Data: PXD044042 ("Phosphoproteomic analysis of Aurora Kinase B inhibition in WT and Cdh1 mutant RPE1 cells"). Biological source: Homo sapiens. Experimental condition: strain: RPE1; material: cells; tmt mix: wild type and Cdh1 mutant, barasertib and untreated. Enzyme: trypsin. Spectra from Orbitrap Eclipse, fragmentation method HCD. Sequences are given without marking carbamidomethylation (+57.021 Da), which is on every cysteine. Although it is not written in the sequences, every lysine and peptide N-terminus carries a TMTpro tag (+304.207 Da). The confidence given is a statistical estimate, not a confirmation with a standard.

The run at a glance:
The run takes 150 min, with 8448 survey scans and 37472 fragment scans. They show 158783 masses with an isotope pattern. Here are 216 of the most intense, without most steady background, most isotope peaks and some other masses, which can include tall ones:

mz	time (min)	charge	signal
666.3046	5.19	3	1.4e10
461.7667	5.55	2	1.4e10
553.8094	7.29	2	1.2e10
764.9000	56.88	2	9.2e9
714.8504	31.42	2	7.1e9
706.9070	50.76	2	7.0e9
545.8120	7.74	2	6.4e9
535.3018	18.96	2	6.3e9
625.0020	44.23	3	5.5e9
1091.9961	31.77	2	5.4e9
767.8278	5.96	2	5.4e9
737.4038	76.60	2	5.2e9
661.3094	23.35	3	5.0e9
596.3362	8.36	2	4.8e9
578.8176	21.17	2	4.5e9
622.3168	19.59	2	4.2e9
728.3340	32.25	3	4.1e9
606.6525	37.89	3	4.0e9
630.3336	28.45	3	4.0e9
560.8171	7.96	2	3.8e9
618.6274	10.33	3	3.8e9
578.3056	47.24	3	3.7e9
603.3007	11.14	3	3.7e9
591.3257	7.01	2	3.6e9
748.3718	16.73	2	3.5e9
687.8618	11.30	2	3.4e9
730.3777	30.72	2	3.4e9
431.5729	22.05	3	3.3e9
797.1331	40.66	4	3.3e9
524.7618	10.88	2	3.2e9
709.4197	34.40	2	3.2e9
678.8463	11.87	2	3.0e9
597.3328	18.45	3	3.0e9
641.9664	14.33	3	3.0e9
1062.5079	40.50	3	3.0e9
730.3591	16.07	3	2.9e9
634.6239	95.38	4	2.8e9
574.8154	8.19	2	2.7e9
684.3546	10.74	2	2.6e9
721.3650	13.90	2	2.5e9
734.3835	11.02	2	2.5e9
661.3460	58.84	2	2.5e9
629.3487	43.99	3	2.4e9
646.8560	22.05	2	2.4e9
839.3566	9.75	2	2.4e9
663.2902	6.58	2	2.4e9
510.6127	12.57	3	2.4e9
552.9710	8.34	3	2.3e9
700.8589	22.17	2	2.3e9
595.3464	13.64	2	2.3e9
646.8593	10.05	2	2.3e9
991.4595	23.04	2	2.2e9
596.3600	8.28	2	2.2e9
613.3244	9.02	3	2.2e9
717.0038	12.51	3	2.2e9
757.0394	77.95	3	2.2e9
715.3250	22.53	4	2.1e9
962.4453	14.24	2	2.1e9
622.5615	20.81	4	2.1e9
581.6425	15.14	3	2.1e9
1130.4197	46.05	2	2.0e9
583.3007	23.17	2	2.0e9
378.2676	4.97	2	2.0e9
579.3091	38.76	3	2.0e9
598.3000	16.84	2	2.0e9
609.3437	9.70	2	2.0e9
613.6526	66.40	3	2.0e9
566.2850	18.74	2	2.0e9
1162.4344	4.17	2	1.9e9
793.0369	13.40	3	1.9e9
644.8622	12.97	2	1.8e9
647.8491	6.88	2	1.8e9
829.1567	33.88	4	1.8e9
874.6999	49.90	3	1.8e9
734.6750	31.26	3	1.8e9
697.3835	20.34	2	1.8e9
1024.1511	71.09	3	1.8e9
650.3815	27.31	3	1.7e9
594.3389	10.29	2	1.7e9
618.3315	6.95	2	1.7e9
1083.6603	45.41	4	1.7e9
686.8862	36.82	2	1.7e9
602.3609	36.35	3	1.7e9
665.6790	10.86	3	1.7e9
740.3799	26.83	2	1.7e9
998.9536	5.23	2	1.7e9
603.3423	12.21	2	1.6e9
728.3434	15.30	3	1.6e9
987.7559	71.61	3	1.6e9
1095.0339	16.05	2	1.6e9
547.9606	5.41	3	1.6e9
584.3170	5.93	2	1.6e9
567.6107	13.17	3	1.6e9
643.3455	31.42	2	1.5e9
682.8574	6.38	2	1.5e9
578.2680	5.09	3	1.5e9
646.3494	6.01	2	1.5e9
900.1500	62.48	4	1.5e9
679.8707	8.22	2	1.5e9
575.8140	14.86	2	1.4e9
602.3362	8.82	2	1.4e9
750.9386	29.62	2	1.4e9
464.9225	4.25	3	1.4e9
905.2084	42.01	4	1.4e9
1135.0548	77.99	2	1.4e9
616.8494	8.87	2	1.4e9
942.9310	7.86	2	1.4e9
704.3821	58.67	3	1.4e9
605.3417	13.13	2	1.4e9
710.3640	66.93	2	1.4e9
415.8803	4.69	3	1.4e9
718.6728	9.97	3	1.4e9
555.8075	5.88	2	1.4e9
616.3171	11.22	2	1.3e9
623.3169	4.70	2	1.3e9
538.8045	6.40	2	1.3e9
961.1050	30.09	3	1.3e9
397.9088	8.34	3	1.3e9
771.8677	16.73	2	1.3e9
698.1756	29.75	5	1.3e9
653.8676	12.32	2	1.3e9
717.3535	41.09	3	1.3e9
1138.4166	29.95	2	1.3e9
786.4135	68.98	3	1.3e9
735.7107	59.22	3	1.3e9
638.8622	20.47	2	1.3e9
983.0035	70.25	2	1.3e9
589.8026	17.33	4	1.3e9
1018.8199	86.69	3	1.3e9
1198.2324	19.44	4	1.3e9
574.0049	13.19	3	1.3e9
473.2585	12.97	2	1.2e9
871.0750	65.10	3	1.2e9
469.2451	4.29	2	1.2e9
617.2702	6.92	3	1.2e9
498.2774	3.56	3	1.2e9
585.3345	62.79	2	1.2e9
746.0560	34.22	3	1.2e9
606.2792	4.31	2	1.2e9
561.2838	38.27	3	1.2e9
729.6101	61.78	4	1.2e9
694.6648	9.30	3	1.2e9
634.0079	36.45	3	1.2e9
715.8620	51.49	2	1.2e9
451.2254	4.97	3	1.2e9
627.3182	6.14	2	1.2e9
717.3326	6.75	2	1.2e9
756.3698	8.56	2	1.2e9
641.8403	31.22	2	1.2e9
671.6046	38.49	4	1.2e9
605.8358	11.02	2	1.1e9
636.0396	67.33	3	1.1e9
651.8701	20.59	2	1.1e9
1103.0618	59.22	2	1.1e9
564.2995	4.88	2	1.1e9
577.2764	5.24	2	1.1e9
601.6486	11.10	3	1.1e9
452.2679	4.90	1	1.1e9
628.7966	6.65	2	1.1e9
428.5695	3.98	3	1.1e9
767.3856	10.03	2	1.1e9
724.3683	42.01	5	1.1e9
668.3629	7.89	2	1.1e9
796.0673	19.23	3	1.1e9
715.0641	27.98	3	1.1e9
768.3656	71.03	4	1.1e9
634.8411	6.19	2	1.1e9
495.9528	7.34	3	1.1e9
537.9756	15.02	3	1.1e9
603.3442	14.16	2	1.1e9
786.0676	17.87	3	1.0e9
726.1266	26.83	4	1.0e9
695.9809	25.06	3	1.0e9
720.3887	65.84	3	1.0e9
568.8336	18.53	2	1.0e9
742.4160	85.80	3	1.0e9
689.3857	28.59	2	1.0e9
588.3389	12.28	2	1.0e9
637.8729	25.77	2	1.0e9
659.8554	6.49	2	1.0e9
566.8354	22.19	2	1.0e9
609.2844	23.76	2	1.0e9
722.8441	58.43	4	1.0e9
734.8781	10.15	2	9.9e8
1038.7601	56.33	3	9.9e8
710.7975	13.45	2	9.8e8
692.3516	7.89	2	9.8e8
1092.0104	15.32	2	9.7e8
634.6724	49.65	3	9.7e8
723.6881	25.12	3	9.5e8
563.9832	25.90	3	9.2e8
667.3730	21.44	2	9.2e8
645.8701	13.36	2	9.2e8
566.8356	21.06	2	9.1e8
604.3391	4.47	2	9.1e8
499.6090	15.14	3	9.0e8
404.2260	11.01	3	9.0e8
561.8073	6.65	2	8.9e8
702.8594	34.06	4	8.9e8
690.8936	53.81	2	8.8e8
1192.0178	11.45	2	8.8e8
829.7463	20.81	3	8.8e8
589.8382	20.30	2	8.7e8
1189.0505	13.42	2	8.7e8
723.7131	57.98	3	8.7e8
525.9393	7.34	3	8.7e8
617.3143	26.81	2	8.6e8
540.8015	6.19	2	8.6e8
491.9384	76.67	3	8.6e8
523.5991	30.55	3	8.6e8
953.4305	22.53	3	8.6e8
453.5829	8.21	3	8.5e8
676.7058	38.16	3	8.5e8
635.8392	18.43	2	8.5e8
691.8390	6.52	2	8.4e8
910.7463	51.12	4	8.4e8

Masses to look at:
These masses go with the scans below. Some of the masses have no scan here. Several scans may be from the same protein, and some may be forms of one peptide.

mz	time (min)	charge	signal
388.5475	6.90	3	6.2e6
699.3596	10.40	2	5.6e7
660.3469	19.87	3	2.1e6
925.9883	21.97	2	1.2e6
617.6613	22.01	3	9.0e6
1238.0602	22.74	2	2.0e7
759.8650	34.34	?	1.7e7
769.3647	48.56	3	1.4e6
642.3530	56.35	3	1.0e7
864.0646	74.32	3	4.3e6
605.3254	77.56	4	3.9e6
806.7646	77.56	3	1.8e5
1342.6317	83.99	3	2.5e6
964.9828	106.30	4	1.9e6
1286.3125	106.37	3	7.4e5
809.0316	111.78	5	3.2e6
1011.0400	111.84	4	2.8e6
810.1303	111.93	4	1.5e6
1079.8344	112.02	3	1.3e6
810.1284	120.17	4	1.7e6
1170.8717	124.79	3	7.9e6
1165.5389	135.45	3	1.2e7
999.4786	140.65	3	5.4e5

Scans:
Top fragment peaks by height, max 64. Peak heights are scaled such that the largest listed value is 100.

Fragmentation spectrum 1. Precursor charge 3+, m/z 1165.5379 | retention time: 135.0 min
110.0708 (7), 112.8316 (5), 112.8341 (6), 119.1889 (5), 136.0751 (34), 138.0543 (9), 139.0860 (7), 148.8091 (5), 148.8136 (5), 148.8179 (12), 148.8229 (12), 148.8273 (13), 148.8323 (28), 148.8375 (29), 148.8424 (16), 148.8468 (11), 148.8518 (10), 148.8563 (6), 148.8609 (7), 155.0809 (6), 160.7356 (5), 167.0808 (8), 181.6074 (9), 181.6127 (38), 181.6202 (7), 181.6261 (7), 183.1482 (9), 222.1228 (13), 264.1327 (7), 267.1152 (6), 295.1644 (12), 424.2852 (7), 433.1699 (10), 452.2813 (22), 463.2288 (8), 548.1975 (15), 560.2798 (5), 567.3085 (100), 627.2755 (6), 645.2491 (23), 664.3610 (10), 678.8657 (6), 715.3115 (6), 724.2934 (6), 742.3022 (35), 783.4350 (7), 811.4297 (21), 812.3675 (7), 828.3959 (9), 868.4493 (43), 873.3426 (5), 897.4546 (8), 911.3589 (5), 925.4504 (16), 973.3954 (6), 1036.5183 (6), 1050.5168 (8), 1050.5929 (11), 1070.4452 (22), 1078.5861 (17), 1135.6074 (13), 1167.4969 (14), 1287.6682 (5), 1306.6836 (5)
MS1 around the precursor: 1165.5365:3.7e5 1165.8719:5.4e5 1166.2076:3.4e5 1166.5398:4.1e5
Proposed peptide: FDPFGPIGTS(ph)PPGPNPDHLPPPGYDDMYL 85%; else FDPFGPIGT(ph)SPPGPNPDHLPPPGYDDMYL 5%
The peaks do not settle the modification site.
Source protein: Proteasome inhibitor PI31 subunit (PSMF1, Q92530)
Labelled peaks, assuming the first: y2 +YL 295.1644; y8 973.3954; y9 +P 1070.4452; y10 +P 1167.4969; b1 +F 452.2813; b2 +D 567.3085; b3 +P 664.3610; b4 +F 811.4297; b5 +G 868.4493; b7 +PI 1078.5861; b8 +G 1135.6074; a1 424.2852; a4 783.4350; a7 1050.5929; internal PGYD 433.1699; internal PDHL 463.2288; internal PGYDD 548.1975; internal PDHLP 560.2798; internal PPPGYD 627.2755; internal PPGYDD 645.2491; imm. H 110.0708; imm. Y 136.0751

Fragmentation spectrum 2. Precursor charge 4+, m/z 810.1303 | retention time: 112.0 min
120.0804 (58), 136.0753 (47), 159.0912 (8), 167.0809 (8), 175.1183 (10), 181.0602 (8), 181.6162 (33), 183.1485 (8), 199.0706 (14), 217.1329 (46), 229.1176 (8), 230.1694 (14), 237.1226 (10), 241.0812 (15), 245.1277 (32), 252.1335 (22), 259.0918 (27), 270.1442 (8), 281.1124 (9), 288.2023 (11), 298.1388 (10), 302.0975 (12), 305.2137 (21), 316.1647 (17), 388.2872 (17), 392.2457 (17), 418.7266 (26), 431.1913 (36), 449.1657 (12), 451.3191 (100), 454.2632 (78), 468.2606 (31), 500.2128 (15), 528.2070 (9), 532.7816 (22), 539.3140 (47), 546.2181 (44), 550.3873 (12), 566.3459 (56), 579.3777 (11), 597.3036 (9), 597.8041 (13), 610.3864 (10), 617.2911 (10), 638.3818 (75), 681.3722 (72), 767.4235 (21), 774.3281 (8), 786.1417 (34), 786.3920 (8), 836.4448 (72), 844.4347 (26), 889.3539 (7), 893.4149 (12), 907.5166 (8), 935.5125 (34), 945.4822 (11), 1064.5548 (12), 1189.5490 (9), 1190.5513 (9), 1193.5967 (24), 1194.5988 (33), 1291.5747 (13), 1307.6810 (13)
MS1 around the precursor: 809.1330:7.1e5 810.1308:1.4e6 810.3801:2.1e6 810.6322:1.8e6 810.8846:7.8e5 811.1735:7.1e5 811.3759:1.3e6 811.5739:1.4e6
Proposed peptide: SFVES(ph)VEEIPFADDVEDTYDDK 99%
Source protein: [F-actin]-monooxygenase MICAL3 (MICAL3, Q7RTP6)
Labelled peaks: y1 +K 451.3191; y2 +D 566.3459; y3 +D 681.3722; y4 +Y 844.4347; y5 +T 945.4822; y7 +ED 1189.5490; b1 +S 392.2457; b2 +F 539.3140; b3 +V 638.3818; b4 +E 767.4235; b8 1291.5747; b5-H3PO4 836.4448; b6-H3PO4 935.5125; b7-H3PO4 1064.5548; b8-H3PO4 1193.5967; a3 610.3864; internal PF-CO 217.1329; internal VE 229.1176; internal EE-H2O 241.0812; internal PF 245.1277; internal EE 259.0918; internal ADD 302.0975; internal PFA 316.1647; internal PFAD 431.1913; internal FADD 449.1657; internal PFADD 546.2181; imm. F 120.0804; imm. Y 136.0753; intact tag 305.2137; y7 13C 1190.5513; b8-H3PO4 13C 1194.5988

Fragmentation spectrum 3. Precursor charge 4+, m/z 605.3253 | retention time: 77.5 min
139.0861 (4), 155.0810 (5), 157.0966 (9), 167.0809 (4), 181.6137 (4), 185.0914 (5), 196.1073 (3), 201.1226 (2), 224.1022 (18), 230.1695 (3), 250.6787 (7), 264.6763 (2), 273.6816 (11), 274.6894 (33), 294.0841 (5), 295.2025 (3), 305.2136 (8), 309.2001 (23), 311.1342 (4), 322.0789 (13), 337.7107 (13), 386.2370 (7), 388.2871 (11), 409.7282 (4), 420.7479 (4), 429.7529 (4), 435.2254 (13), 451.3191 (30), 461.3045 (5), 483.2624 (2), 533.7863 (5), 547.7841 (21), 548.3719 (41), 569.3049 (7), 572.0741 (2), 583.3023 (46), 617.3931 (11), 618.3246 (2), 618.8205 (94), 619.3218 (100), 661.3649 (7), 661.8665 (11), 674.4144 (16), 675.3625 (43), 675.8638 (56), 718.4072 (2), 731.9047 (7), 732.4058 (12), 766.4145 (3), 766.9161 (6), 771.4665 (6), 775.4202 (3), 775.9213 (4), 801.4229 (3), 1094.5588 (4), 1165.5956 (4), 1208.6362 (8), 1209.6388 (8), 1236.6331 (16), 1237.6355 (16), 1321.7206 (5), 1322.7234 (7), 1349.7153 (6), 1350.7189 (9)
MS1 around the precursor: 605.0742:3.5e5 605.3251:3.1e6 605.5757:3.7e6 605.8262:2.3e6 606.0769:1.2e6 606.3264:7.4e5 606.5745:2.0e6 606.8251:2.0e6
Proposed peptide: RPMEFEAALLSPGS(ph)PK 99%
Source protein: Akirin-1 (AKIRIN1, Q9H9L7)
Labelled peaks: y1 +K 451.3191; y2 +P 548.3719; y2^2 274.6894; y5^2 +PGS(ph) 435.2254; b4^2 409.7282; b5^2 +F 483.2624; b6 +E 1094.5588; b6^2 547.7841; b7 +A 1165.5956; b7^2 583.3023; b8 +A 1236.6331; b8^2 618.8205; b9 +L 1349.7153; b9^2 675.3625; b10^2 +L 731.9047; b11^2 +S 775.4202; y3-H3PO4 617.3931; y3-H3PO4^2 309.2001; y4-H3PO4 674.4144; y4-H3PO4^2 337.7107; y5-H3PO4 771.4665; y5-H3PO4^2 386.2370; y6-H3PO4^2 429.7529; b4-NH3 801.4229; b11-H2O^2 766.4145; a8 1208.6362; a9 1321.7206; parent^2 1209.6388; internal PG 155.0810; internal SP-CO 157.0966; internal SP-H2O 167.0809; internal SP 185.0914; internal LS 201.1226; internal PGS(ph) 322.0789; intact tag 305.2136; b8^2 13C 619.3218; b9^2 13C 675.8638; b11-H2O^2 13C 766.9161; b11^2 13C 775.9213; b8 13C 1237.6355; a9 13C 1322.7234; b9 13C 1350.7189

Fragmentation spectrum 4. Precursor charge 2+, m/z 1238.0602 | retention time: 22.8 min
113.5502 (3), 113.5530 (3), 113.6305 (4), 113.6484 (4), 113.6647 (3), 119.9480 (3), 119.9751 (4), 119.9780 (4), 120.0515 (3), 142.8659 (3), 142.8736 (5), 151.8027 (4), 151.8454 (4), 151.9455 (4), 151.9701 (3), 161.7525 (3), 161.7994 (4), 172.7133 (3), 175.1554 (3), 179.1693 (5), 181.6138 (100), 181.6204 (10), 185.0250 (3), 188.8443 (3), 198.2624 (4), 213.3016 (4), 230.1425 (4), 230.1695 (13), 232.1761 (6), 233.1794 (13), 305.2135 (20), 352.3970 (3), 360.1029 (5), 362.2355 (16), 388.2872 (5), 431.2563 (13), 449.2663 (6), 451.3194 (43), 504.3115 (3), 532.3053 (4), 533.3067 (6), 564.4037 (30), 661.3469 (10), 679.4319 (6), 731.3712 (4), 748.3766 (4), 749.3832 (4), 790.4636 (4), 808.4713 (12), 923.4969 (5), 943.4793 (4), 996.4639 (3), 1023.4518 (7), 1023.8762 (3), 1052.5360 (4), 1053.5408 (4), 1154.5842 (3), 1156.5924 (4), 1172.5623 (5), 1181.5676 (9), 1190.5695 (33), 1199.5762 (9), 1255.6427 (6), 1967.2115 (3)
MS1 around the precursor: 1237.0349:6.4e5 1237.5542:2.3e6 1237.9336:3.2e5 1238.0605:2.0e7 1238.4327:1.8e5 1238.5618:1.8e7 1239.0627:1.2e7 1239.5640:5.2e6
Proposed peptide: GST(ph)ESCNTTTEDEDLK 50%; else GS(ph)TESCNTTTEDEDLK 15%; else GSTES(ph)CNTTTEDEDLK 15%; else GSTESCNT(ph)TTEDEDLK 5%
The peaks do not settle the modification site.
Source protein: Calcium/calmodulin-dependent protein kinase type II subunit gamma (CAMK2G, Q13555)
Labelled peaks, assuming the first: y1 +K 451.3194; y2 +L 564.4037; y3 +D 679.4319; y4 +E 808.4713; y5 +D 923.4969; y6 +E 1052.5360; b1 +G 362.2355; b2 +S 449.2663; y4-H2O 790.4636; b2-H2O 431.2563; b3-H3PO4 532.3053; b4-H3PO4 661.3469; b5-H3PO4 748.3766; internal DED 360.1029; intact tag 305.2135; y6 13C 1053.5408

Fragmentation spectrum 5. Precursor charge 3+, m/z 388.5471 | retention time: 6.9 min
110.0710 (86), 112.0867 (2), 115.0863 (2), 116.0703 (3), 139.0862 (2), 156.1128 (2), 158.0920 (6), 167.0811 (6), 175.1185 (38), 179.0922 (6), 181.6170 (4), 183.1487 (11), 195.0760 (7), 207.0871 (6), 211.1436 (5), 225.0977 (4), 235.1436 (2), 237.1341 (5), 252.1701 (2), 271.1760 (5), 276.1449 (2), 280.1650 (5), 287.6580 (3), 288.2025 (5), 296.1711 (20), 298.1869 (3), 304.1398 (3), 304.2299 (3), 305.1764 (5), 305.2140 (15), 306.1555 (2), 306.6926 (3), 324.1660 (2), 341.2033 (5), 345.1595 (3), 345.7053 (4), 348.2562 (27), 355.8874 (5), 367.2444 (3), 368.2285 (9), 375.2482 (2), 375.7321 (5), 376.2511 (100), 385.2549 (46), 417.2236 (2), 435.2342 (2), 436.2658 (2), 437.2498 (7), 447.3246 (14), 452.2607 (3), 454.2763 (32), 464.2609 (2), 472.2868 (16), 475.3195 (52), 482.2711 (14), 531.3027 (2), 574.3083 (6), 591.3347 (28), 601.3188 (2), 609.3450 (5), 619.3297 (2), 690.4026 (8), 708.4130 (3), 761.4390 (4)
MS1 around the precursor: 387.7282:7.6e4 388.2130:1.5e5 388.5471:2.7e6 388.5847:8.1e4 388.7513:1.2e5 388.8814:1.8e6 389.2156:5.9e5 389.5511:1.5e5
Proposed peptide: AVHS(ph)PIR 99%
Source protein: [F-actin]-monooxygenase MICAL3 (MICAL3, Q7RTP6)
Labelled peaks: y1 +R 175.1185; y2 +I 288.2025; y3 +P 385.2549; y5^2 +HS(ph) 345.1595; b1 +A 376.2511; b2 +V 475.3195; b3^2 +H 306.6926; y1-NH3 158.0920; y2-NH3 271.1760; y3-H2O 367.2444; y3-NH3 368.2285; y4-H3PO4 454.2763; y5-H3PO4 591.3347; y5-H3PO4^2 296.1711; y6-H3PO4 690.4026; y6-H3PO4^2 345.7053; b4-H3PO4^2 341.2033; a1 348.2562; a2 447.3246; parent-H3PO4^3 355.8874; internal PI-CO 183.1487; internal PI 211.1436; internal VH 237.1341; imm. H 110.0710; imm. R-NH3 112.0867; intact tag 305.2140

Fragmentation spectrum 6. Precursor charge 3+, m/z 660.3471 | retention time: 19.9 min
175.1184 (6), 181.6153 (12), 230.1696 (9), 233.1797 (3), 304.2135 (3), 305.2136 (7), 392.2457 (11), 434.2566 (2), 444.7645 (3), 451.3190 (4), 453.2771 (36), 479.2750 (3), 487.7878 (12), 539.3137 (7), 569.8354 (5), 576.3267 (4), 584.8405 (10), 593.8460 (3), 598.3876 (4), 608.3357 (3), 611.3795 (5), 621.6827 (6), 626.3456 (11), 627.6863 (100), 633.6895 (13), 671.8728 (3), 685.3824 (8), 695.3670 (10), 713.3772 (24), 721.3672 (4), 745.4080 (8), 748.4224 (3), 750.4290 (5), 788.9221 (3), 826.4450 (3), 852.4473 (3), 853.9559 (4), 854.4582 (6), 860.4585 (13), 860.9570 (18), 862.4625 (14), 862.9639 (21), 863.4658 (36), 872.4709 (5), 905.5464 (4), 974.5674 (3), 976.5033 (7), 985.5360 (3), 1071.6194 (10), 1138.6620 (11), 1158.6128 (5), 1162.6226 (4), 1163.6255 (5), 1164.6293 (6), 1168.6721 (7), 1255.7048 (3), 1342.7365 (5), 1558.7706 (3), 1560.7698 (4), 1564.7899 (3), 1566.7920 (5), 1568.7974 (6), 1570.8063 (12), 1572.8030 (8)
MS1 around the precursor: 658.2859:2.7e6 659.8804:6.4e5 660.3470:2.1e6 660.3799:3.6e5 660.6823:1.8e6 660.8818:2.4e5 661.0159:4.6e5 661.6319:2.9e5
Proposed peptide: SFSSPPS(ph)PSNKR 99%
Source protein: Uncharacterized protein C6orf132 (C6orf132, Q5T0Z8)
Labelled peaks: y1 +R 175.1184; y2^2 +K 304.2135; y5 +PSN 905.5464; y5^2 453.2771; b1 +S 392.2457; b2 +F 539.3137; b3 +S 626.3456; b4 +S 713.3772; y5-NH3^2 444.7645; y6-H3PO4 974.5674; y6-H3PO4^2 487.7878; y7-H3PO4 1071.6194; y8-H3PO4 1168.6721; y8-H3PO4^2 584.8405; y9-H3PO4 1255.7048; y10-H3PO4 1342.7365; y10-H3PO4^2 671.8728; y11-H3PO4^2 745.4080; b3-H2O 608.3357; b4-H2O 695.3670; b7-H3PO4 976.5033; a4 685.3824; parent-H3PO4^3 627.6863; intact tag 305.2136

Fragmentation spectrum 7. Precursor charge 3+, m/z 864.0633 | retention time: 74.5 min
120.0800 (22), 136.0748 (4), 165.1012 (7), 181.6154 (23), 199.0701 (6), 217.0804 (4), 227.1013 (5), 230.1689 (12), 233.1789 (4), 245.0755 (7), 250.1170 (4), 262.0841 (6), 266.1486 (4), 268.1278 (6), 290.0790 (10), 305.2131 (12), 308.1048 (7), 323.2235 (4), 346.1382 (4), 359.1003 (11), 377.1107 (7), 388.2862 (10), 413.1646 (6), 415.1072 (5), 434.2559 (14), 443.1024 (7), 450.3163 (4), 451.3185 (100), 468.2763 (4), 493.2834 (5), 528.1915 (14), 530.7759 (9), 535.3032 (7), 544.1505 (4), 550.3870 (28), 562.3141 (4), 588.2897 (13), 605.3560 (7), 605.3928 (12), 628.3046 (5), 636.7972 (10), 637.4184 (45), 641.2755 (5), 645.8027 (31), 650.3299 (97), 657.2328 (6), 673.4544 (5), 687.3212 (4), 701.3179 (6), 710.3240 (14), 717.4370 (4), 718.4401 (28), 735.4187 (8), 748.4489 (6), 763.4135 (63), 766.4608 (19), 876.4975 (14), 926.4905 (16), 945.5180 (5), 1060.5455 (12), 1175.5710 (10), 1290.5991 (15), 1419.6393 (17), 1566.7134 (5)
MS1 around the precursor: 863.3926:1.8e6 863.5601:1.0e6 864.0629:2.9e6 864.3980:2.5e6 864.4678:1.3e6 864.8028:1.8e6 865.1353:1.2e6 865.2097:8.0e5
Proposed peptide: ETDILS(ph)DDDEFCESVK 99%
Source protein: Rho guanine nucleotide exchange factor TIAM1 (TIAM1, Q13009)
Labelled peaks: y1 +K 451.3185; y2 +V 550.3870; y3 +S 637.4184; y4 +E 766.4608; y5 +C 926.4905; b1 +E 434.2559; b2 +T 535.3032; b3 +D 650.3299; b4 +I 763.4135; b5 +L 876.4975; y4-H2O 748.4489; b6-H3PO4 945.5180; b7-H3PO4 1060.5455; b8-H3PO4 1175.5710; b9-H3PO4 1290.5991; b10-H3PO4 1419.6393; b11-H3PO4 1566.7134; a4 735.4187; internal TD-H2O 199.0701; internal TD 217.0804; internal DE 245.0755; internal CE-CO 262.0841; internal CE 290.0790; internal FC 308.1048; internal CES-H2O 359.1003; internal CES 377.1107; imm. F 120.0800; intact tag 305.2131

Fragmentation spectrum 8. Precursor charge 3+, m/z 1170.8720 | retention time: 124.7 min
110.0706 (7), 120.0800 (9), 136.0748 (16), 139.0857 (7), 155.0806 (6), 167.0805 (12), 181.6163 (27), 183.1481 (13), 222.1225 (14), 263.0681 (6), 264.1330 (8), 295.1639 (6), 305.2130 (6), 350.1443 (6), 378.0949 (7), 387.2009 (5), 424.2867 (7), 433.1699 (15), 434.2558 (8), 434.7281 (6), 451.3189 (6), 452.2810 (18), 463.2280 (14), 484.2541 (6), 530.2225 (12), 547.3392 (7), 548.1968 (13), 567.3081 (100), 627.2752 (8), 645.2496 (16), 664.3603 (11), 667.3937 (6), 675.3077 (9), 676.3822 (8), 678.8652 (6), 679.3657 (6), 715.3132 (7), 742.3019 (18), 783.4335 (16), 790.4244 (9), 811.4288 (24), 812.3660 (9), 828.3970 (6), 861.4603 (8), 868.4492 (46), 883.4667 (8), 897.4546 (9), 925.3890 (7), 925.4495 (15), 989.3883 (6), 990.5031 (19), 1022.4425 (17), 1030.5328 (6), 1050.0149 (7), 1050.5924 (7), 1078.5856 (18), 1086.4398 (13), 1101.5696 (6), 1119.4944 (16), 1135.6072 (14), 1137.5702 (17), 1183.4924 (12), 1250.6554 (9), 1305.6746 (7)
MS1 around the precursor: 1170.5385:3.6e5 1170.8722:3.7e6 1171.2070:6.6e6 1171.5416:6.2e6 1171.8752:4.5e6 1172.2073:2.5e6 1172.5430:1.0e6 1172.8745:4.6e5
Against scan 1, this peptide measures about 16.00 Da heavier. Recurring here: scan 1's b1, b2, b3, b4, b5, b7, b8 and y2. Shifted by that mass: that scan's y8 to 989.3883, y9 to 1086.4398, y10 to 1183.4924.
Proposed peptide: FDPFGPIGTS(ph)PPGPNPDHLPPPGYDDM(ox)YL 80%; else FDPFGPIGT(ph)SPPGPNPDHLPPPGYDDM(ox)YL 5%
The peaks do not settle the modification site.
Source protein: Proteasome inhibitor PI31 subunit (PSMF1, Q92530)
Labelled peaks, assuming the first: y2 +YL 295.1639; y8 989.3883; y9 +P 1086.4398; y10 +P 1183.4924; b1 +F 452.2810; b2 +D 567.3081; b3 +P 664.3603; b4 +F 811.4288; b5 +G 868.4492; b7 +PI 1078.5856; b8 +G 1135.6072; y8-CH4SO 925.3890; y9-CH4SO 1022.4425; y10-CH4SO 1119.4944; b10-H3PO4 1305.6746; a1 424.2867; a4 783.4335; a7 1050.5924; internal PDH 350.1443; internal DDM(ox) 378.0949; internal PGYD 433.1699; internal PDHL 463.2280; internal PPGYD 530.2225; internal PGYDD 548.1968; internal PPPGYD 627.2752; internal PPGYDD 645.2496; imm. H 110.0706; imm. F 120.0800; imm. Y 136.0748; intact tag 305.2130

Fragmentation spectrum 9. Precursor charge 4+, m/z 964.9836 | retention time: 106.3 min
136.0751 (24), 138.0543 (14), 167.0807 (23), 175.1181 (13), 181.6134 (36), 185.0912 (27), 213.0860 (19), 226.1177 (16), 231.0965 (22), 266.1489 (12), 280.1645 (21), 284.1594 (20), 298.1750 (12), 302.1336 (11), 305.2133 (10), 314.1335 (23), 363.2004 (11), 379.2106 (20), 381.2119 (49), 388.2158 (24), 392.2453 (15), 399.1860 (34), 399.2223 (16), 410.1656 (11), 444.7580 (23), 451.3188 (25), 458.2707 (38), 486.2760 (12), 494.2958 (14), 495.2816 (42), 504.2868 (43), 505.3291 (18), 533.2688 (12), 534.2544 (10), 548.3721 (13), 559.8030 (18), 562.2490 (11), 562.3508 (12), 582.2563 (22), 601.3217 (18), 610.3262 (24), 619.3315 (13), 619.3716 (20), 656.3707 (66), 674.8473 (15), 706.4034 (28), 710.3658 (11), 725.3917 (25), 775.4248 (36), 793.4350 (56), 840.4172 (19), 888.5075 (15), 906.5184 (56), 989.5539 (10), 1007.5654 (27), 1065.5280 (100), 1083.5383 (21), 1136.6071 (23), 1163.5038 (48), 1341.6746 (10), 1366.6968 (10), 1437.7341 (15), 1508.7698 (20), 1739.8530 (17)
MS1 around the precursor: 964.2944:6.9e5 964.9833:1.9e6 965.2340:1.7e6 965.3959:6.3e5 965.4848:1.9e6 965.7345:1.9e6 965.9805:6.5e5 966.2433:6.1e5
Proposed peptide: SLGGSSLTETEAAPSLTLPSVDYIPQDS(ph)PTPSVR 99%
Source protein: Uncharacterized protein C6orf132 (C6orf132, Q5T0Z8)
Labelled peaks: y1 +R 175.1181; y4 +PSV 458.2707; y5^2 +T 280.1645; y6 +P 656.3707; y10 1163.5038; y10^2 582.2563; b1 +S 392.2453; b2 +L 505.3291; b3 +G 562.3508; b4 +G 619.3716; b5 +S 706.4034; b6 +S 793.4350; b7 +L 906.5184; b8 +T 1007.5654; b9 +E 1136.6071; b11 +TE 1366.6968; b12 +A 1437.7341; b13 +A 1508.7698; y7-H3PO4 725.3917; y7-H3PO4^2 363.2004; y8-H3PO4 840.4172; y10-H3PO4 1065.5280; y10-H3PO4^2 533.2688; y12-H3PO4 1341.6746; y16-H3PO4 1739.8530; b6-H2O 775.4248; b7-H2O 888.5075; b8-H2O 989.5539; internal PS-H2O 167.0807; internal PS 185.0912; internal TE-H2O 213.0860; internal PQ 226.1177; internal TE 231.0965; internal PSV-H2O 266.1489; internal PSV 284.1594; internal PSL 298.1750; internal TEA 302.1336; internal PSVD 399.1860; internal PSLT 399.2223; internal PSVDY 562.2490; imm. Y 136.0751; intact tag 305.2133

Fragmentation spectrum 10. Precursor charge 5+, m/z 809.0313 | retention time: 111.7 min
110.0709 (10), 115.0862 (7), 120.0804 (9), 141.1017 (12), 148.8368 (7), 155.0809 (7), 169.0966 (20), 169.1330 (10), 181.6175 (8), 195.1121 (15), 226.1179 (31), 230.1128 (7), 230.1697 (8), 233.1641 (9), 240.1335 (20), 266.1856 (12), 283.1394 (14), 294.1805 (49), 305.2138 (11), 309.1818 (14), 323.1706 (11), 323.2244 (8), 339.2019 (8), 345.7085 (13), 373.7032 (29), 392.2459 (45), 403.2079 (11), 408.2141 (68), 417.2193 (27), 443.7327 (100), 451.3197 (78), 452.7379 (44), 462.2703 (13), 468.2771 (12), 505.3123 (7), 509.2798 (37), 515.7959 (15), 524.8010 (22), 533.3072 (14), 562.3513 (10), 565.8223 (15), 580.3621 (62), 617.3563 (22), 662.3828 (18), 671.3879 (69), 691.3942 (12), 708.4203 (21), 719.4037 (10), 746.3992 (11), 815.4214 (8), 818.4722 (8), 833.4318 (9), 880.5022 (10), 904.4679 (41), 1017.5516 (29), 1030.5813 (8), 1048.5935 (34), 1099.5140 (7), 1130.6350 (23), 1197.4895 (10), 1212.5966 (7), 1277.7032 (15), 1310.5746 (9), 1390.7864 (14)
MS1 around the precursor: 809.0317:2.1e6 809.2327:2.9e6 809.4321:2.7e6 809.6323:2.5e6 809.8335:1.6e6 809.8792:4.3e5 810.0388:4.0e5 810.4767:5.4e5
Proposed peptide: SPQESALLFIPVHS(ph)PSTEGPQLPPVPAATQEK 70%; else SPQESALLFIPVHSPS(ph)TEGPQLPPVPAATQEK 15%; else SPQESALLFIPVHSPST(ph)EGPQLPPVPAATQEK 5%
The peaks do not settle the modification site.
Source protein: [F-actin]-monooxygenase MICAL3 (MICAL3, Q7RTP6)
Labelled peaks, assuming the first: y1 +K 451.3197; y2 +E 580.3621; y3 +Q 708.4203; y5 +AT 880.5022; y7 +PA 1048.5935; y7^2 524.8010; y10^2 +PPV 671.3879; b1 +S 392.2459; b3 +PQ 617.3563; b4 +E 746.3992; b5 +S 833.4318; b6 +A 904.4679; b7 +L 1017.5516; b8 +L 1130.6350; b9 +F 1277.7032; b10 +I 1390.7864; y2-H2O 562.3513; y3-NH3 691.3942; y3-H2O^2 345.7085; y7-H2O 1030.5813; y7-H2O^2 515.7959; y8-NH3^2 565.8223; y10-H2O^2 662.3828; b5-H2O 815.4214; internal PA-CO 141.1017; internal GP 155.0809; internal PA 169.0966; internal PP 195.1121; internal PQ 226.1179; internal TQ 230.1128; internal PAA 240.1335; internal GPQ 283.1394; internal PPV 294.1805; internal PQL 339.2019; internal PPVPA 462.2703; internal PQLPP 533.3072; imm. H 110.0709; imm. F 120.0804; intact tag 305.2138

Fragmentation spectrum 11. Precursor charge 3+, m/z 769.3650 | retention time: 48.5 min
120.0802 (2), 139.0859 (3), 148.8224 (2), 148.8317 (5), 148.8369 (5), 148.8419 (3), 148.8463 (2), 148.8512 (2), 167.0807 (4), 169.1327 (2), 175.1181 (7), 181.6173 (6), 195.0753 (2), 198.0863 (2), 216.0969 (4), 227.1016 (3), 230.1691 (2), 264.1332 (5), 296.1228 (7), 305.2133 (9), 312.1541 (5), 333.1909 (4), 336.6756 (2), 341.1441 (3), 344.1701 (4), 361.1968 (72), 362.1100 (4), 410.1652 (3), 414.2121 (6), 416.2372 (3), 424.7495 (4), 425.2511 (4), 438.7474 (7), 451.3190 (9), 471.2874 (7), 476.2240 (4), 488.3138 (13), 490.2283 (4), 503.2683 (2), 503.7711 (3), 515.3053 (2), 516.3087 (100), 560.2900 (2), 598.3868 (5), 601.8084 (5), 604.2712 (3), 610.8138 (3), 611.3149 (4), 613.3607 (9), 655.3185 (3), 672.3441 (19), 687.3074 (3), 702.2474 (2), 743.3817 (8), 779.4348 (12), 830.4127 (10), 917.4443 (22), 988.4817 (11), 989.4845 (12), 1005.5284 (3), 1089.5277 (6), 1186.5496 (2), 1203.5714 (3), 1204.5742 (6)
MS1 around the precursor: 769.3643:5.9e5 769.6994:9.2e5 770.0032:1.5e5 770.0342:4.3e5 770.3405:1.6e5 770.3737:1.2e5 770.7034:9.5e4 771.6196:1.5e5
Proposed peptide: PNPPS(ph)PENTASSAPVDWR 99%
Source protein: Uncharacterized protein C6orf132 (C6orf132, Q5T0Z8)
Labelled peaks: y1 +R 175.1181; y2 +W 361.1968; y3 +D 476.2240; y5 +PV 672.3441; y5^2 336.6756; y6 +A 743.3817; y7 +S 830.4127; y8 +S 917.4443; y9 +A 988.4817; y10 +T 1089.5277; y11 +N 1203.5714; b2 +PN 516.3087; b3 +P 613.3607; y2-NH3 344.1701; y5-NH3 655.3185; y11-NH3 1186.5496; b5-H3PO4 779.4348; b7-H3PO4 1005.5284; a2 488.3138; internal NT-H2O 198.0863; internal NT 216.0969; internal PE 227.1016; internal PVD 312.1541; internal PEN 341.1441; internal PPS(ph) 362.1100; internal PPS(ph)PEN 702.2474; intact tag 305.2133; y9 13C 989.4845

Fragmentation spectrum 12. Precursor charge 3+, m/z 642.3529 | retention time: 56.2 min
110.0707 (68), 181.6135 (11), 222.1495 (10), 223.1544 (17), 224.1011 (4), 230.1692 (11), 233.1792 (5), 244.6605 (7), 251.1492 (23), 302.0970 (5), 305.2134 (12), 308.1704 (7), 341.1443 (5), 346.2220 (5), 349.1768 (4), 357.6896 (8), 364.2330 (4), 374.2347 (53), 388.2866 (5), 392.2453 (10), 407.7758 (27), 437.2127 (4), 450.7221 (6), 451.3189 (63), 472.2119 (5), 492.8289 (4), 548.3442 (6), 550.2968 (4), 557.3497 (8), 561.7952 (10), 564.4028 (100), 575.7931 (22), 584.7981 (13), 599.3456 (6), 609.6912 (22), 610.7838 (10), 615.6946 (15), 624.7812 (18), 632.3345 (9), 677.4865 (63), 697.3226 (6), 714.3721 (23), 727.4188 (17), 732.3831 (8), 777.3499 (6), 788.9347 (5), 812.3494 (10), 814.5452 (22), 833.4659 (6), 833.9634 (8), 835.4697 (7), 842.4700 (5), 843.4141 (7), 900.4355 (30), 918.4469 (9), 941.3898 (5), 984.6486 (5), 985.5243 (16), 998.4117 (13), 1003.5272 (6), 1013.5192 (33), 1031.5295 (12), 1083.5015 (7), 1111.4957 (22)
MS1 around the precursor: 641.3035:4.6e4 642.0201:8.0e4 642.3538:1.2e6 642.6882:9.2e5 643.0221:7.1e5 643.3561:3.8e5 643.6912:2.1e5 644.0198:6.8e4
Proposed peptide: S(ph)PQDEGLHLLK 99%
Source protein: [F-actin]-monooxygenase MICAL3 (MICAL3, Q7RTP6)
Labelled peaks: y1 +K 451.3189; y2 +L 564.4028; y3 +L 677.4865; y4 +H 814.5452; y4^2 407.7758; y6 +GL 984.6486; y6^2 492.8289; y7^2 +E 557.3497; y10^2 +PQD 727.4188; b1 +S(ph) 472.2119; b3 +PQ 697.3226; b4 +D 812.3494; b5 +E 941.3898; b6 +G 998.4117; b7 +L 1111.4957; b8^2 +H 624.7812; y7-H2O^2 548.3442; b3-H3PO4 599.3456; b4-H3PO4 714.3721; b5-H3PO4 843.4141; b6-H3PO4 900.4355; b7-H3PO4 1013.5192; b8-H3PO4^2 575.7931; b9-H3PO4^2 632.3345; a7 1083.5015; parent-H3PO4^3 609.6912; internal LH-CO 223.1544; internal LH 251.1492; internal DEG 302.0970; internal GLH 308.1704; internal PQD 341.1443; internal LHL 364.2330; internal EGLH 437.2127; imm. H 110.0707; intact tag 305.2134

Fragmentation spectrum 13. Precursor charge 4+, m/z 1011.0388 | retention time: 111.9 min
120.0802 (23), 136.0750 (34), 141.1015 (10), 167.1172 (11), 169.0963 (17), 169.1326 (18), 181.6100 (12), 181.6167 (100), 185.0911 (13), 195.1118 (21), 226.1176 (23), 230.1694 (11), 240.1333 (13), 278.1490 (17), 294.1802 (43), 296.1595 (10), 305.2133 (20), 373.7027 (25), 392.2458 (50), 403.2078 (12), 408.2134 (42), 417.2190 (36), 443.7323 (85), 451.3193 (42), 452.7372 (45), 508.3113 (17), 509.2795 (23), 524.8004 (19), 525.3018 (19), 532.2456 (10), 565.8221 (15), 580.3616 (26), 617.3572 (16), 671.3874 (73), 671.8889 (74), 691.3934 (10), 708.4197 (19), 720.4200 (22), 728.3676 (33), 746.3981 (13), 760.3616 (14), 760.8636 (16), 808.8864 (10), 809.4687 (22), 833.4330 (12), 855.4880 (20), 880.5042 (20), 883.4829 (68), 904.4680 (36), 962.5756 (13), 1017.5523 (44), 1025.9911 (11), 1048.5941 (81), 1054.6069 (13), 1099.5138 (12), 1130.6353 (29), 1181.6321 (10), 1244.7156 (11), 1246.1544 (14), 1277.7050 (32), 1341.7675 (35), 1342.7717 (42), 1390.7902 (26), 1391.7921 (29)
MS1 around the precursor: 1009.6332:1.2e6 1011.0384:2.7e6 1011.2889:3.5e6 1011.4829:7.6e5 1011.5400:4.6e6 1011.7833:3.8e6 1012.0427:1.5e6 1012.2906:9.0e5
Proposed peptide: SPQESALLFIPVHS(ph)PSTEGPQLPPVPAATQEK 75%; else SPQESALLFIPVHSPS(ph)TEGPQLPPVPAATQEK 15%; else SPQESALLFIPVHSPST(ph)EGPQLPPVPAATQEK 5%
The peaks do not settle the modification site.
Source protein: [F-actin]-monooxygenase MICAL3 (MICAL3, Q7RTP6)
Labelled peaks, assuming the first: y1 +K 451.3193; y2 +E 580.3616; y3 +Q 708.4197; y4 +T 809.4687; y5 +A 880.5042; y7 +PA 1048.5941; y7^2 524.8004; y9 +PV 1244.7156; y10 +P 1341.7675; y10^2 671.3874; b1 +S 392.2458; b3 +PQ 617.3572; b4 +E 746.3981; b5 +S 833.4330; b6 +A 904.4680; b7 +L 1017.5523; b8 +L 1130.6353; b9 +F 1277.7050; b10 +I 1390.7902; y3-NH3 691.3934; y8-NH3^2 565.8221; internal PAA 240.1333; internal PPV 294.1802; imm. F 120.0802; intact tag 305.2133; y7^2 13C 525.3018; y10^2 13C 671.8889; y10 13C 1342.7717; b10 13C 1391.7921

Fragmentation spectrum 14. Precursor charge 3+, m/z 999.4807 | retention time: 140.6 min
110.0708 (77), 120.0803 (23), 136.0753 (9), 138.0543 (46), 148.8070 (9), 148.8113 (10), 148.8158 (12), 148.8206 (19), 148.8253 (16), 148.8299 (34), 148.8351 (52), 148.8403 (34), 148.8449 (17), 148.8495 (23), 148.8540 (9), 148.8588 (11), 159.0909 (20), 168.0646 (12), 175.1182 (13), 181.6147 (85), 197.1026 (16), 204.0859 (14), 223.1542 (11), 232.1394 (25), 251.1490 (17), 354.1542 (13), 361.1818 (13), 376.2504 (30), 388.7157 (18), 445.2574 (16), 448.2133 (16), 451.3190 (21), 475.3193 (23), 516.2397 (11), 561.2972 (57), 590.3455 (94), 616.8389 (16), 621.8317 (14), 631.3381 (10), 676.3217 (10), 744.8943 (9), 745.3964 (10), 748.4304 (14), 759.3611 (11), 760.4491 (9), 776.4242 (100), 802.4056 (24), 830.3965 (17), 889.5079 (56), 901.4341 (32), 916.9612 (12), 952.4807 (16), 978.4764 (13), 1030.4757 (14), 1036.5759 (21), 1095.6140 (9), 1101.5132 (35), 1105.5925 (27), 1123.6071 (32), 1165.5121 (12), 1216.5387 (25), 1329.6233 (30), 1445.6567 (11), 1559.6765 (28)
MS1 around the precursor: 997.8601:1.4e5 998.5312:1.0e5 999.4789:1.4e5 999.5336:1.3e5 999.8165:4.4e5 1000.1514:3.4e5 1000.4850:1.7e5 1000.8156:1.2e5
Proposed peptide: AVDWIFSHIDDLDAEAAM(ox)DISEGR 99%
Source protein: Isoform Short of Ubiquitin carboxyl-terminal hydrolase 5 (USP5, P45974-2) (or a close relative)
Labelled peaks: y1 +R 175.1182; y2 +G 232.1394; y3 +E 361.1818; y4 +S 448.2133; y5 +I 561.2972; y6 +D 676.3217; y11 1165.5121; b1 +A 376.2504; b2 +V 475.3193; b3 +D 590.3455; b4 +W 776.4242; b5 +I 889.5079; b6 +F 1036.5759; b7 +S 1123.6071; b10^2 +HID 744.8943; b11^2 +D 802.4056; y7-CH4SO 759.3611; y8-CH4SO 830.3965; y9-CH4SO 901.4341; y10-CH4SO 1030.4757; y11-CH4SO 1101.5132; y12-CH4SO 1216.5387; y13-CH4SO 1329.6233; y15-CH4SO 1559.6765; b7-H2O 1105.5925; b8-H2O^2 621.8317; a4 748.4304; a7 1095.6140; internal HI-CO 223.1542; internal HI 251.1490; imm. H 110.0708; imm. F 120.0803; imm. W 159.0909; b10^2 13C 745.3964

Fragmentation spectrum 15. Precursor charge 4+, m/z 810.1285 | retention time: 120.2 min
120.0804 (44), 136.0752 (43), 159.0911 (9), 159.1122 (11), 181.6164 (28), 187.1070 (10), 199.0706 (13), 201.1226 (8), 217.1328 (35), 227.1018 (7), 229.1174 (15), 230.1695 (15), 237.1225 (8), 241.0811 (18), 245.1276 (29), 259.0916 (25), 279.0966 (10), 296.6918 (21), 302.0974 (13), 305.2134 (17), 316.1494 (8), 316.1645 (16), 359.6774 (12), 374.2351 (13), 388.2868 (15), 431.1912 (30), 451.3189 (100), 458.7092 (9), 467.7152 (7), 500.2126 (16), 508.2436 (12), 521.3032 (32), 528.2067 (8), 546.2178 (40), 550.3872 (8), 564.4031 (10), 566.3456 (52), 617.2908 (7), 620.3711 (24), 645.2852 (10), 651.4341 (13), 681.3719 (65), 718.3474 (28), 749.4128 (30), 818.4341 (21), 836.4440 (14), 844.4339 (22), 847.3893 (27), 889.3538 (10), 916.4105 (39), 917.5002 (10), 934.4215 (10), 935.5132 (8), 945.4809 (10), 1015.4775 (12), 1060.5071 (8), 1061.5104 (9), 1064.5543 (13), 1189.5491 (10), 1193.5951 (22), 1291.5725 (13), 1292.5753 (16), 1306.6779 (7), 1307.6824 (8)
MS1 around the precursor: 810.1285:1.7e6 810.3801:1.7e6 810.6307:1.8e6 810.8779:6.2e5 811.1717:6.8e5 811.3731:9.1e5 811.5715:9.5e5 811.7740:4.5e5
The same precursor as scan 2, but 8 min later. A modification may sit on another residue here, which would move the fragments between the two sites. Shared peaks include that scan's b8, y1, y2, y3, y4, y5 and y7.
Proposed peptide: S(ph)FVESVEEIPFADDVEDTYDDK 99%
Source protein: [F-actin]-monooxygenase MICAL3 (MICAL3, Q7RTP6)
Labelled peaks: y1 +K 451.3189; y2 +D 566.3456; y3 +D 681.3719; y4 +Y 844.4339; y5 +T 945.4809; y6 +D 1060.5071; y7 +E 1189.5491; b3 +S(ph)FV 718.3474; b4 +E 847.3893; b5 +S 934.4215; b8 +VEE 1291.5725; b2-H3PO4 521.3032; b3-H3PO4 620.3711; b4-H3PO4 749.4128; b5-H3PO4 836.4440; b5-H2O 916.4105; b6-H3PO4 935.5132; b6-H2O 1015.4775; b7-H3PO4 1064.5543; b8-H3PO4 1193.5951; b9-H3PO4 1306.6779; internal SV-CO 159.1122; internal SV 187.1070; internal VE-CO 201.1226; internal PF-CO 217.1328; internal VE 229.1174; internal EE-H2O 241.0811; internal PF 245.1276; internal EE 259.0916; internal YD 279.0966; internal ADD 302.0974; internal VES 316.1494; internal PFA 316.1645; internal PFAD 431.1912; internal PFADD 546.2178; internal PFADDV 645.2852; imm. F 120.0804; imm. Y 136.0752; intact tag 305.2134; y6 13C 1061.5104; b8 13C 1292.5753; b9-H3PO4 13C 1307.6824

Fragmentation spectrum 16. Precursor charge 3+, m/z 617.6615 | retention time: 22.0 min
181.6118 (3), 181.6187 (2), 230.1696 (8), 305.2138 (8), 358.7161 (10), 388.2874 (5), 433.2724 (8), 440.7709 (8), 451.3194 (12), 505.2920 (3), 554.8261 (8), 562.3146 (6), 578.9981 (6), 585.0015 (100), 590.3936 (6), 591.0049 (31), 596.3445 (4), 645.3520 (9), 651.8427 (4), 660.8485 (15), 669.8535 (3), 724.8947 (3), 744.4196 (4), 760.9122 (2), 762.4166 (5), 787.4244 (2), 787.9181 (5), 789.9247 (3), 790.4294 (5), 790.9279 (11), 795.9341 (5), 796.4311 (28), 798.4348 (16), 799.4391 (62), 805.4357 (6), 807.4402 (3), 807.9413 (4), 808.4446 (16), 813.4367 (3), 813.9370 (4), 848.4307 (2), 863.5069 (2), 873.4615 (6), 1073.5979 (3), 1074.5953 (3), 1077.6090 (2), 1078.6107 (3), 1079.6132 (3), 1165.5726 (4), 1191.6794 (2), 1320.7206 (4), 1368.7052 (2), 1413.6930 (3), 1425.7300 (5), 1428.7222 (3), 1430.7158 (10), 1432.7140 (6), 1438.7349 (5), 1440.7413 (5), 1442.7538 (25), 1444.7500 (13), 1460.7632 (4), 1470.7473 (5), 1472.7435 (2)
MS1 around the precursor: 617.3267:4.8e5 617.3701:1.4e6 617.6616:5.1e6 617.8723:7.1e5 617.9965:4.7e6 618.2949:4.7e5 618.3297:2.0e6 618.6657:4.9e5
Proposed peptide: QET(ph)VECLRK 99%
Source protein: Calcium/calmodulin-dependent protein kinase type II subunit gamma (CAMK2G, Q13555)
Labelled peaks: y1 +K 451.3194; y4^2 +CLR 440.7709; y5^2 +E 505.2920; y6^2 +V 554.8261; b1 +Q 433.2724; b2 +E 562.3146; y2-NH3 590.3936; y4-NH3 863.5069; y7-H3PO4 1191.6794; y7-H3PO4^2 596.3445; y8-H3PO4 1320.7206; b3-H3PO4 645.3520; b4-H3PO4 744.4196; b5-H3PO4 873.4615; b8-H3PO4^2 651.8427; parent-H3PO4^3 585.0015; intact tag 305.2138

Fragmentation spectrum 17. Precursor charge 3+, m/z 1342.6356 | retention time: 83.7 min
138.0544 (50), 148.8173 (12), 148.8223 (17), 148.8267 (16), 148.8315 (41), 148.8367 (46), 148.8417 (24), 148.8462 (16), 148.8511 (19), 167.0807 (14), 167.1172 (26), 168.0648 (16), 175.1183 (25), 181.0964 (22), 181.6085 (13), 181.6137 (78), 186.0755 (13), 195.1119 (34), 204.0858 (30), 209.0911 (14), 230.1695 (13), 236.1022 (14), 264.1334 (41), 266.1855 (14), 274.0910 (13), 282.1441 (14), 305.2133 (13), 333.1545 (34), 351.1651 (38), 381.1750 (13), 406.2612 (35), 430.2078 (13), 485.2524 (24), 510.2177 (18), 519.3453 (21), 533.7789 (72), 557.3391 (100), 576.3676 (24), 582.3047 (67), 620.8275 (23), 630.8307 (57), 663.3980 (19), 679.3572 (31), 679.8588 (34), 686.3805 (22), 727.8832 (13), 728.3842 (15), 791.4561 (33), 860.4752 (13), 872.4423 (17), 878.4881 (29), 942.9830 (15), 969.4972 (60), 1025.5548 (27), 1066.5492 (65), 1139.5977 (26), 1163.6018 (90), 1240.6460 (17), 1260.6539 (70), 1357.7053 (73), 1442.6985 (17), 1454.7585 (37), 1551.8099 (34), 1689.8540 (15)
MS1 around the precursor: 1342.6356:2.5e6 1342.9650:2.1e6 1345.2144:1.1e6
Proposed peptide: TLGSQSFNTSDSAMLT(ph)PPSS(ph)PPPPPPPGEEPATLR isolated at M+1 35%; else TLGSQSFNTSDS(ph)AMLTPPSS(ph)PPPPPPPGEEPATLR isolated at M+1 20%; else TLGSQSFNTSDSAMLTPPS(ph)S(ph)PPPPPPPGEEPATLR isolated at M+1 15%; else TLGSQSFNTSDS(ph)AMLT(ph)PPSSPPPPPPPGEEPATLR isolated at M+1 10%
The peaks do not settle the modification site.
Source protein: [F-actin]-monooxygenase MICAL3 (MICAL3, Q7RTP6), if the peptide is right
Labelled peaks, assuming the first: y1 +R 175.1183; y5 557.3391; y6 +E 686.3805; y8 +GE 872.4423; y9 +P 969.4972; y9^2 485.2524; y10 +P 1066.5492; y10^2 533.7789; y11 +P 1163.6018; y11^2 582.3047; y12 +P 1260.6539; y12^2 630.8307; y13 +P 1357.7053; y13^2 679.3572; y14 +P 1454.7585; y14^2 727.8832; y15 +P 1551.8099; b1 +T 406.2612; b2 +L 519.3453; b3 +G 576.3676; b4 +S 663.3980; b5 +Q 791.4561; b6 +S 878.4881; b7 +F 1025.5548; b8 +N 1139.5977; b9 +T 1240.6460; b11 +SD 1442.6985; b6-H2O 860.4752; internal PP-CO 167.1172; internal PP 195.1119; internal PPS-H2O 264.1334; internal PPS 282.1441; internal PPGE 381.1750; internal PPGEE 510.2177; intact tag 305.2133; y13^2 13C 679.8588; y14^2 13C 728.3842

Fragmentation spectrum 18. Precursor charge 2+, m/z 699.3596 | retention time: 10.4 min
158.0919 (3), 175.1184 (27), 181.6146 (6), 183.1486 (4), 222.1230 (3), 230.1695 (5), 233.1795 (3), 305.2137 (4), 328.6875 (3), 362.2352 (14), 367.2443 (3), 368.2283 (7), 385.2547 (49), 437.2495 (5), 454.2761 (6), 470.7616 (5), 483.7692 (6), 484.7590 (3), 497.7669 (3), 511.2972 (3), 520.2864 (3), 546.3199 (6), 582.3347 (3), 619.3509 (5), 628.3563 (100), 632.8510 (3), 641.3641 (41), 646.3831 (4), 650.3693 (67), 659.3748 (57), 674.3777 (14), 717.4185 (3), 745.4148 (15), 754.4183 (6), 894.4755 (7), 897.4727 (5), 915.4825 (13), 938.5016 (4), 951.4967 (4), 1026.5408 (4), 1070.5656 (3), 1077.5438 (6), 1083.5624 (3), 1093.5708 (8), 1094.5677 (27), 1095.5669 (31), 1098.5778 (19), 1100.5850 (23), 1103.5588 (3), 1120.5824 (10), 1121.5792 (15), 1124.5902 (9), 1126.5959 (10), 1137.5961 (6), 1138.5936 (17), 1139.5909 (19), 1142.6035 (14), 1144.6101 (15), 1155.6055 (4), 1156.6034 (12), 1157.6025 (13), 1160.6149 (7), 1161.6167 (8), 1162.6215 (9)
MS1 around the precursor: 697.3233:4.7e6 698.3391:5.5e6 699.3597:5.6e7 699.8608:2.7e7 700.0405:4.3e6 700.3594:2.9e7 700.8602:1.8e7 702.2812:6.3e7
Proposed peptide: GPSQATS(ph)PIR 99%
Source protein: [F-actin]-monooxygenase MICAL3 (MICAL3, Q7RTP6)
Labelled peaks: y1 +R 175.1184; y3 +PI 385.2547; b1 +G 362.2352; b3 +PS 546.3199; b4 +Q 674.3777; b5 +A 745.4148; y1-NH3 158.0919; y3-H2O 367.2443; y3-NH3 368.2283; y4-H3PO4 454.2761; y7-H3PO4 754.4183; y9-H3PO4 938.5016; b7-H3PO4 915.4825; a4 646.3831; a5 717.4185; parent-H3PO4^2 650.3693; intact tag 305.2137

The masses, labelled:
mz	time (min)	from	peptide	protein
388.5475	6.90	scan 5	AVHS(ph)PIR	MICAL3
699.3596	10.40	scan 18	GPSQATS(ph)PIR	MICAL3
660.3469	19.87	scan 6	SFSSPPS(ph)PSNKR	C6orf132
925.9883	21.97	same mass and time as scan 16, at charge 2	QET(ph)VECLRK	CAMK2G
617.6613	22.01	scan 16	QET(ph)VECLRK	CAMK2G
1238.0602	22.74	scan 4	GST(ph)ESCNTTTEDEDLK (site uncertain)	CAMK2G
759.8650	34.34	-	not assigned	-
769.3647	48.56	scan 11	PNPPS(ph)PENTASSAPVDWR	C6orf132
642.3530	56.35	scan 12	S(ph)PQDEGLHLLK	MICAL3
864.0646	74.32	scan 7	ETDILS(ph)DDDEFCESVK	TIAM1
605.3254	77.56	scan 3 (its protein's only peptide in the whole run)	RPMEFEAALLSPGS(ph)PK	AKIRIN1 (rests on one peptide)
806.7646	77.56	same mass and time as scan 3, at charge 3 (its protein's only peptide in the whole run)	RPMEFEAALLSPGS(ph)PK	AKIRIN1 (rests on one peptide)
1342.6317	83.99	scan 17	TLGSQSFNTSDSAMLT(ph)PPSS(ph)PPPPPPPGEEPATLR isolated at M+1 (only a guess)	MICAL3, if the peptide is right
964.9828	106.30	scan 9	SLGGSSLTETEAAPSLTLPSVDYIPQDS(ph)PTPSVR	C6orf132
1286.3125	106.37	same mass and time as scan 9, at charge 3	SLGGSSLTETEAAPSLTLPSVDYIPQDS(ph)PTPSVR	C6orf132
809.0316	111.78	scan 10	SPQESALLFIPVHS(ph)PSTEGPQLPPVPAATQEK (site uncertain)	MICAL3
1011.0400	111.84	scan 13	SPQESALLFIPVHS(ph)PSTEGPQLPPVPAATQEK (site uncertain)	MICAL3
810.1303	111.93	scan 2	SFVES(ph)VEEIPFADDVEDTYDDK	MICAL3
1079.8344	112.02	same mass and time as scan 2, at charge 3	SFVES(ph)VEEIPFADDVEDTYDDK	MICAL3
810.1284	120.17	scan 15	S(ph)FVESVEEIPFADDVEDTYDDK	MICAL3
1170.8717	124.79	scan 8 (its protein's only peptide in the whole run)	FDPFGPIGTS(ph)PPGPNPDHLPPPGYDDM(ox)YL (site uncertain)	PSMF1 (rests on one peptide)
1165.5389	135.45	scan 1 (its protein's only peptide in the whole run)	FDPFGPIGTS(ph)PPGPNPDHLPPPGYDDMYL (site uncertain)	PSMF1 (rests on one peptide)
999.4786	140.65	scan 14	AVDWIFSHIDDLDAEAAM(ox)DISEGR	USP5 (or a close relative)

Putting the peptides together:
- Scans 2, 5, 10, 12, 13, 15 and 18: 5 peptides of [F-actin]-monooxygenase MICAL3 (MICAL3, Q7RTP6). These scans cover residues 1150-1191, 1218-1224, 1371-1381 and 1512-1533 of its 2002 residues. Scan 17 may belong here too.
- Scans 4 and 16: 2 peptides of Calcium/calmodulin-dependent protein kinase type II subunit gamma (CAMK2G, Q13555). These scans cover residues 285-293 and 380-395 of its 558 residues.
- Scans 6, 9 and 11: 3 peptides of Uncharacterized protein C6orf132 (C6orf132, Q5T0Z8). These scans cover residues 445-462, 531-564 and 963-974 of its 1188 residues.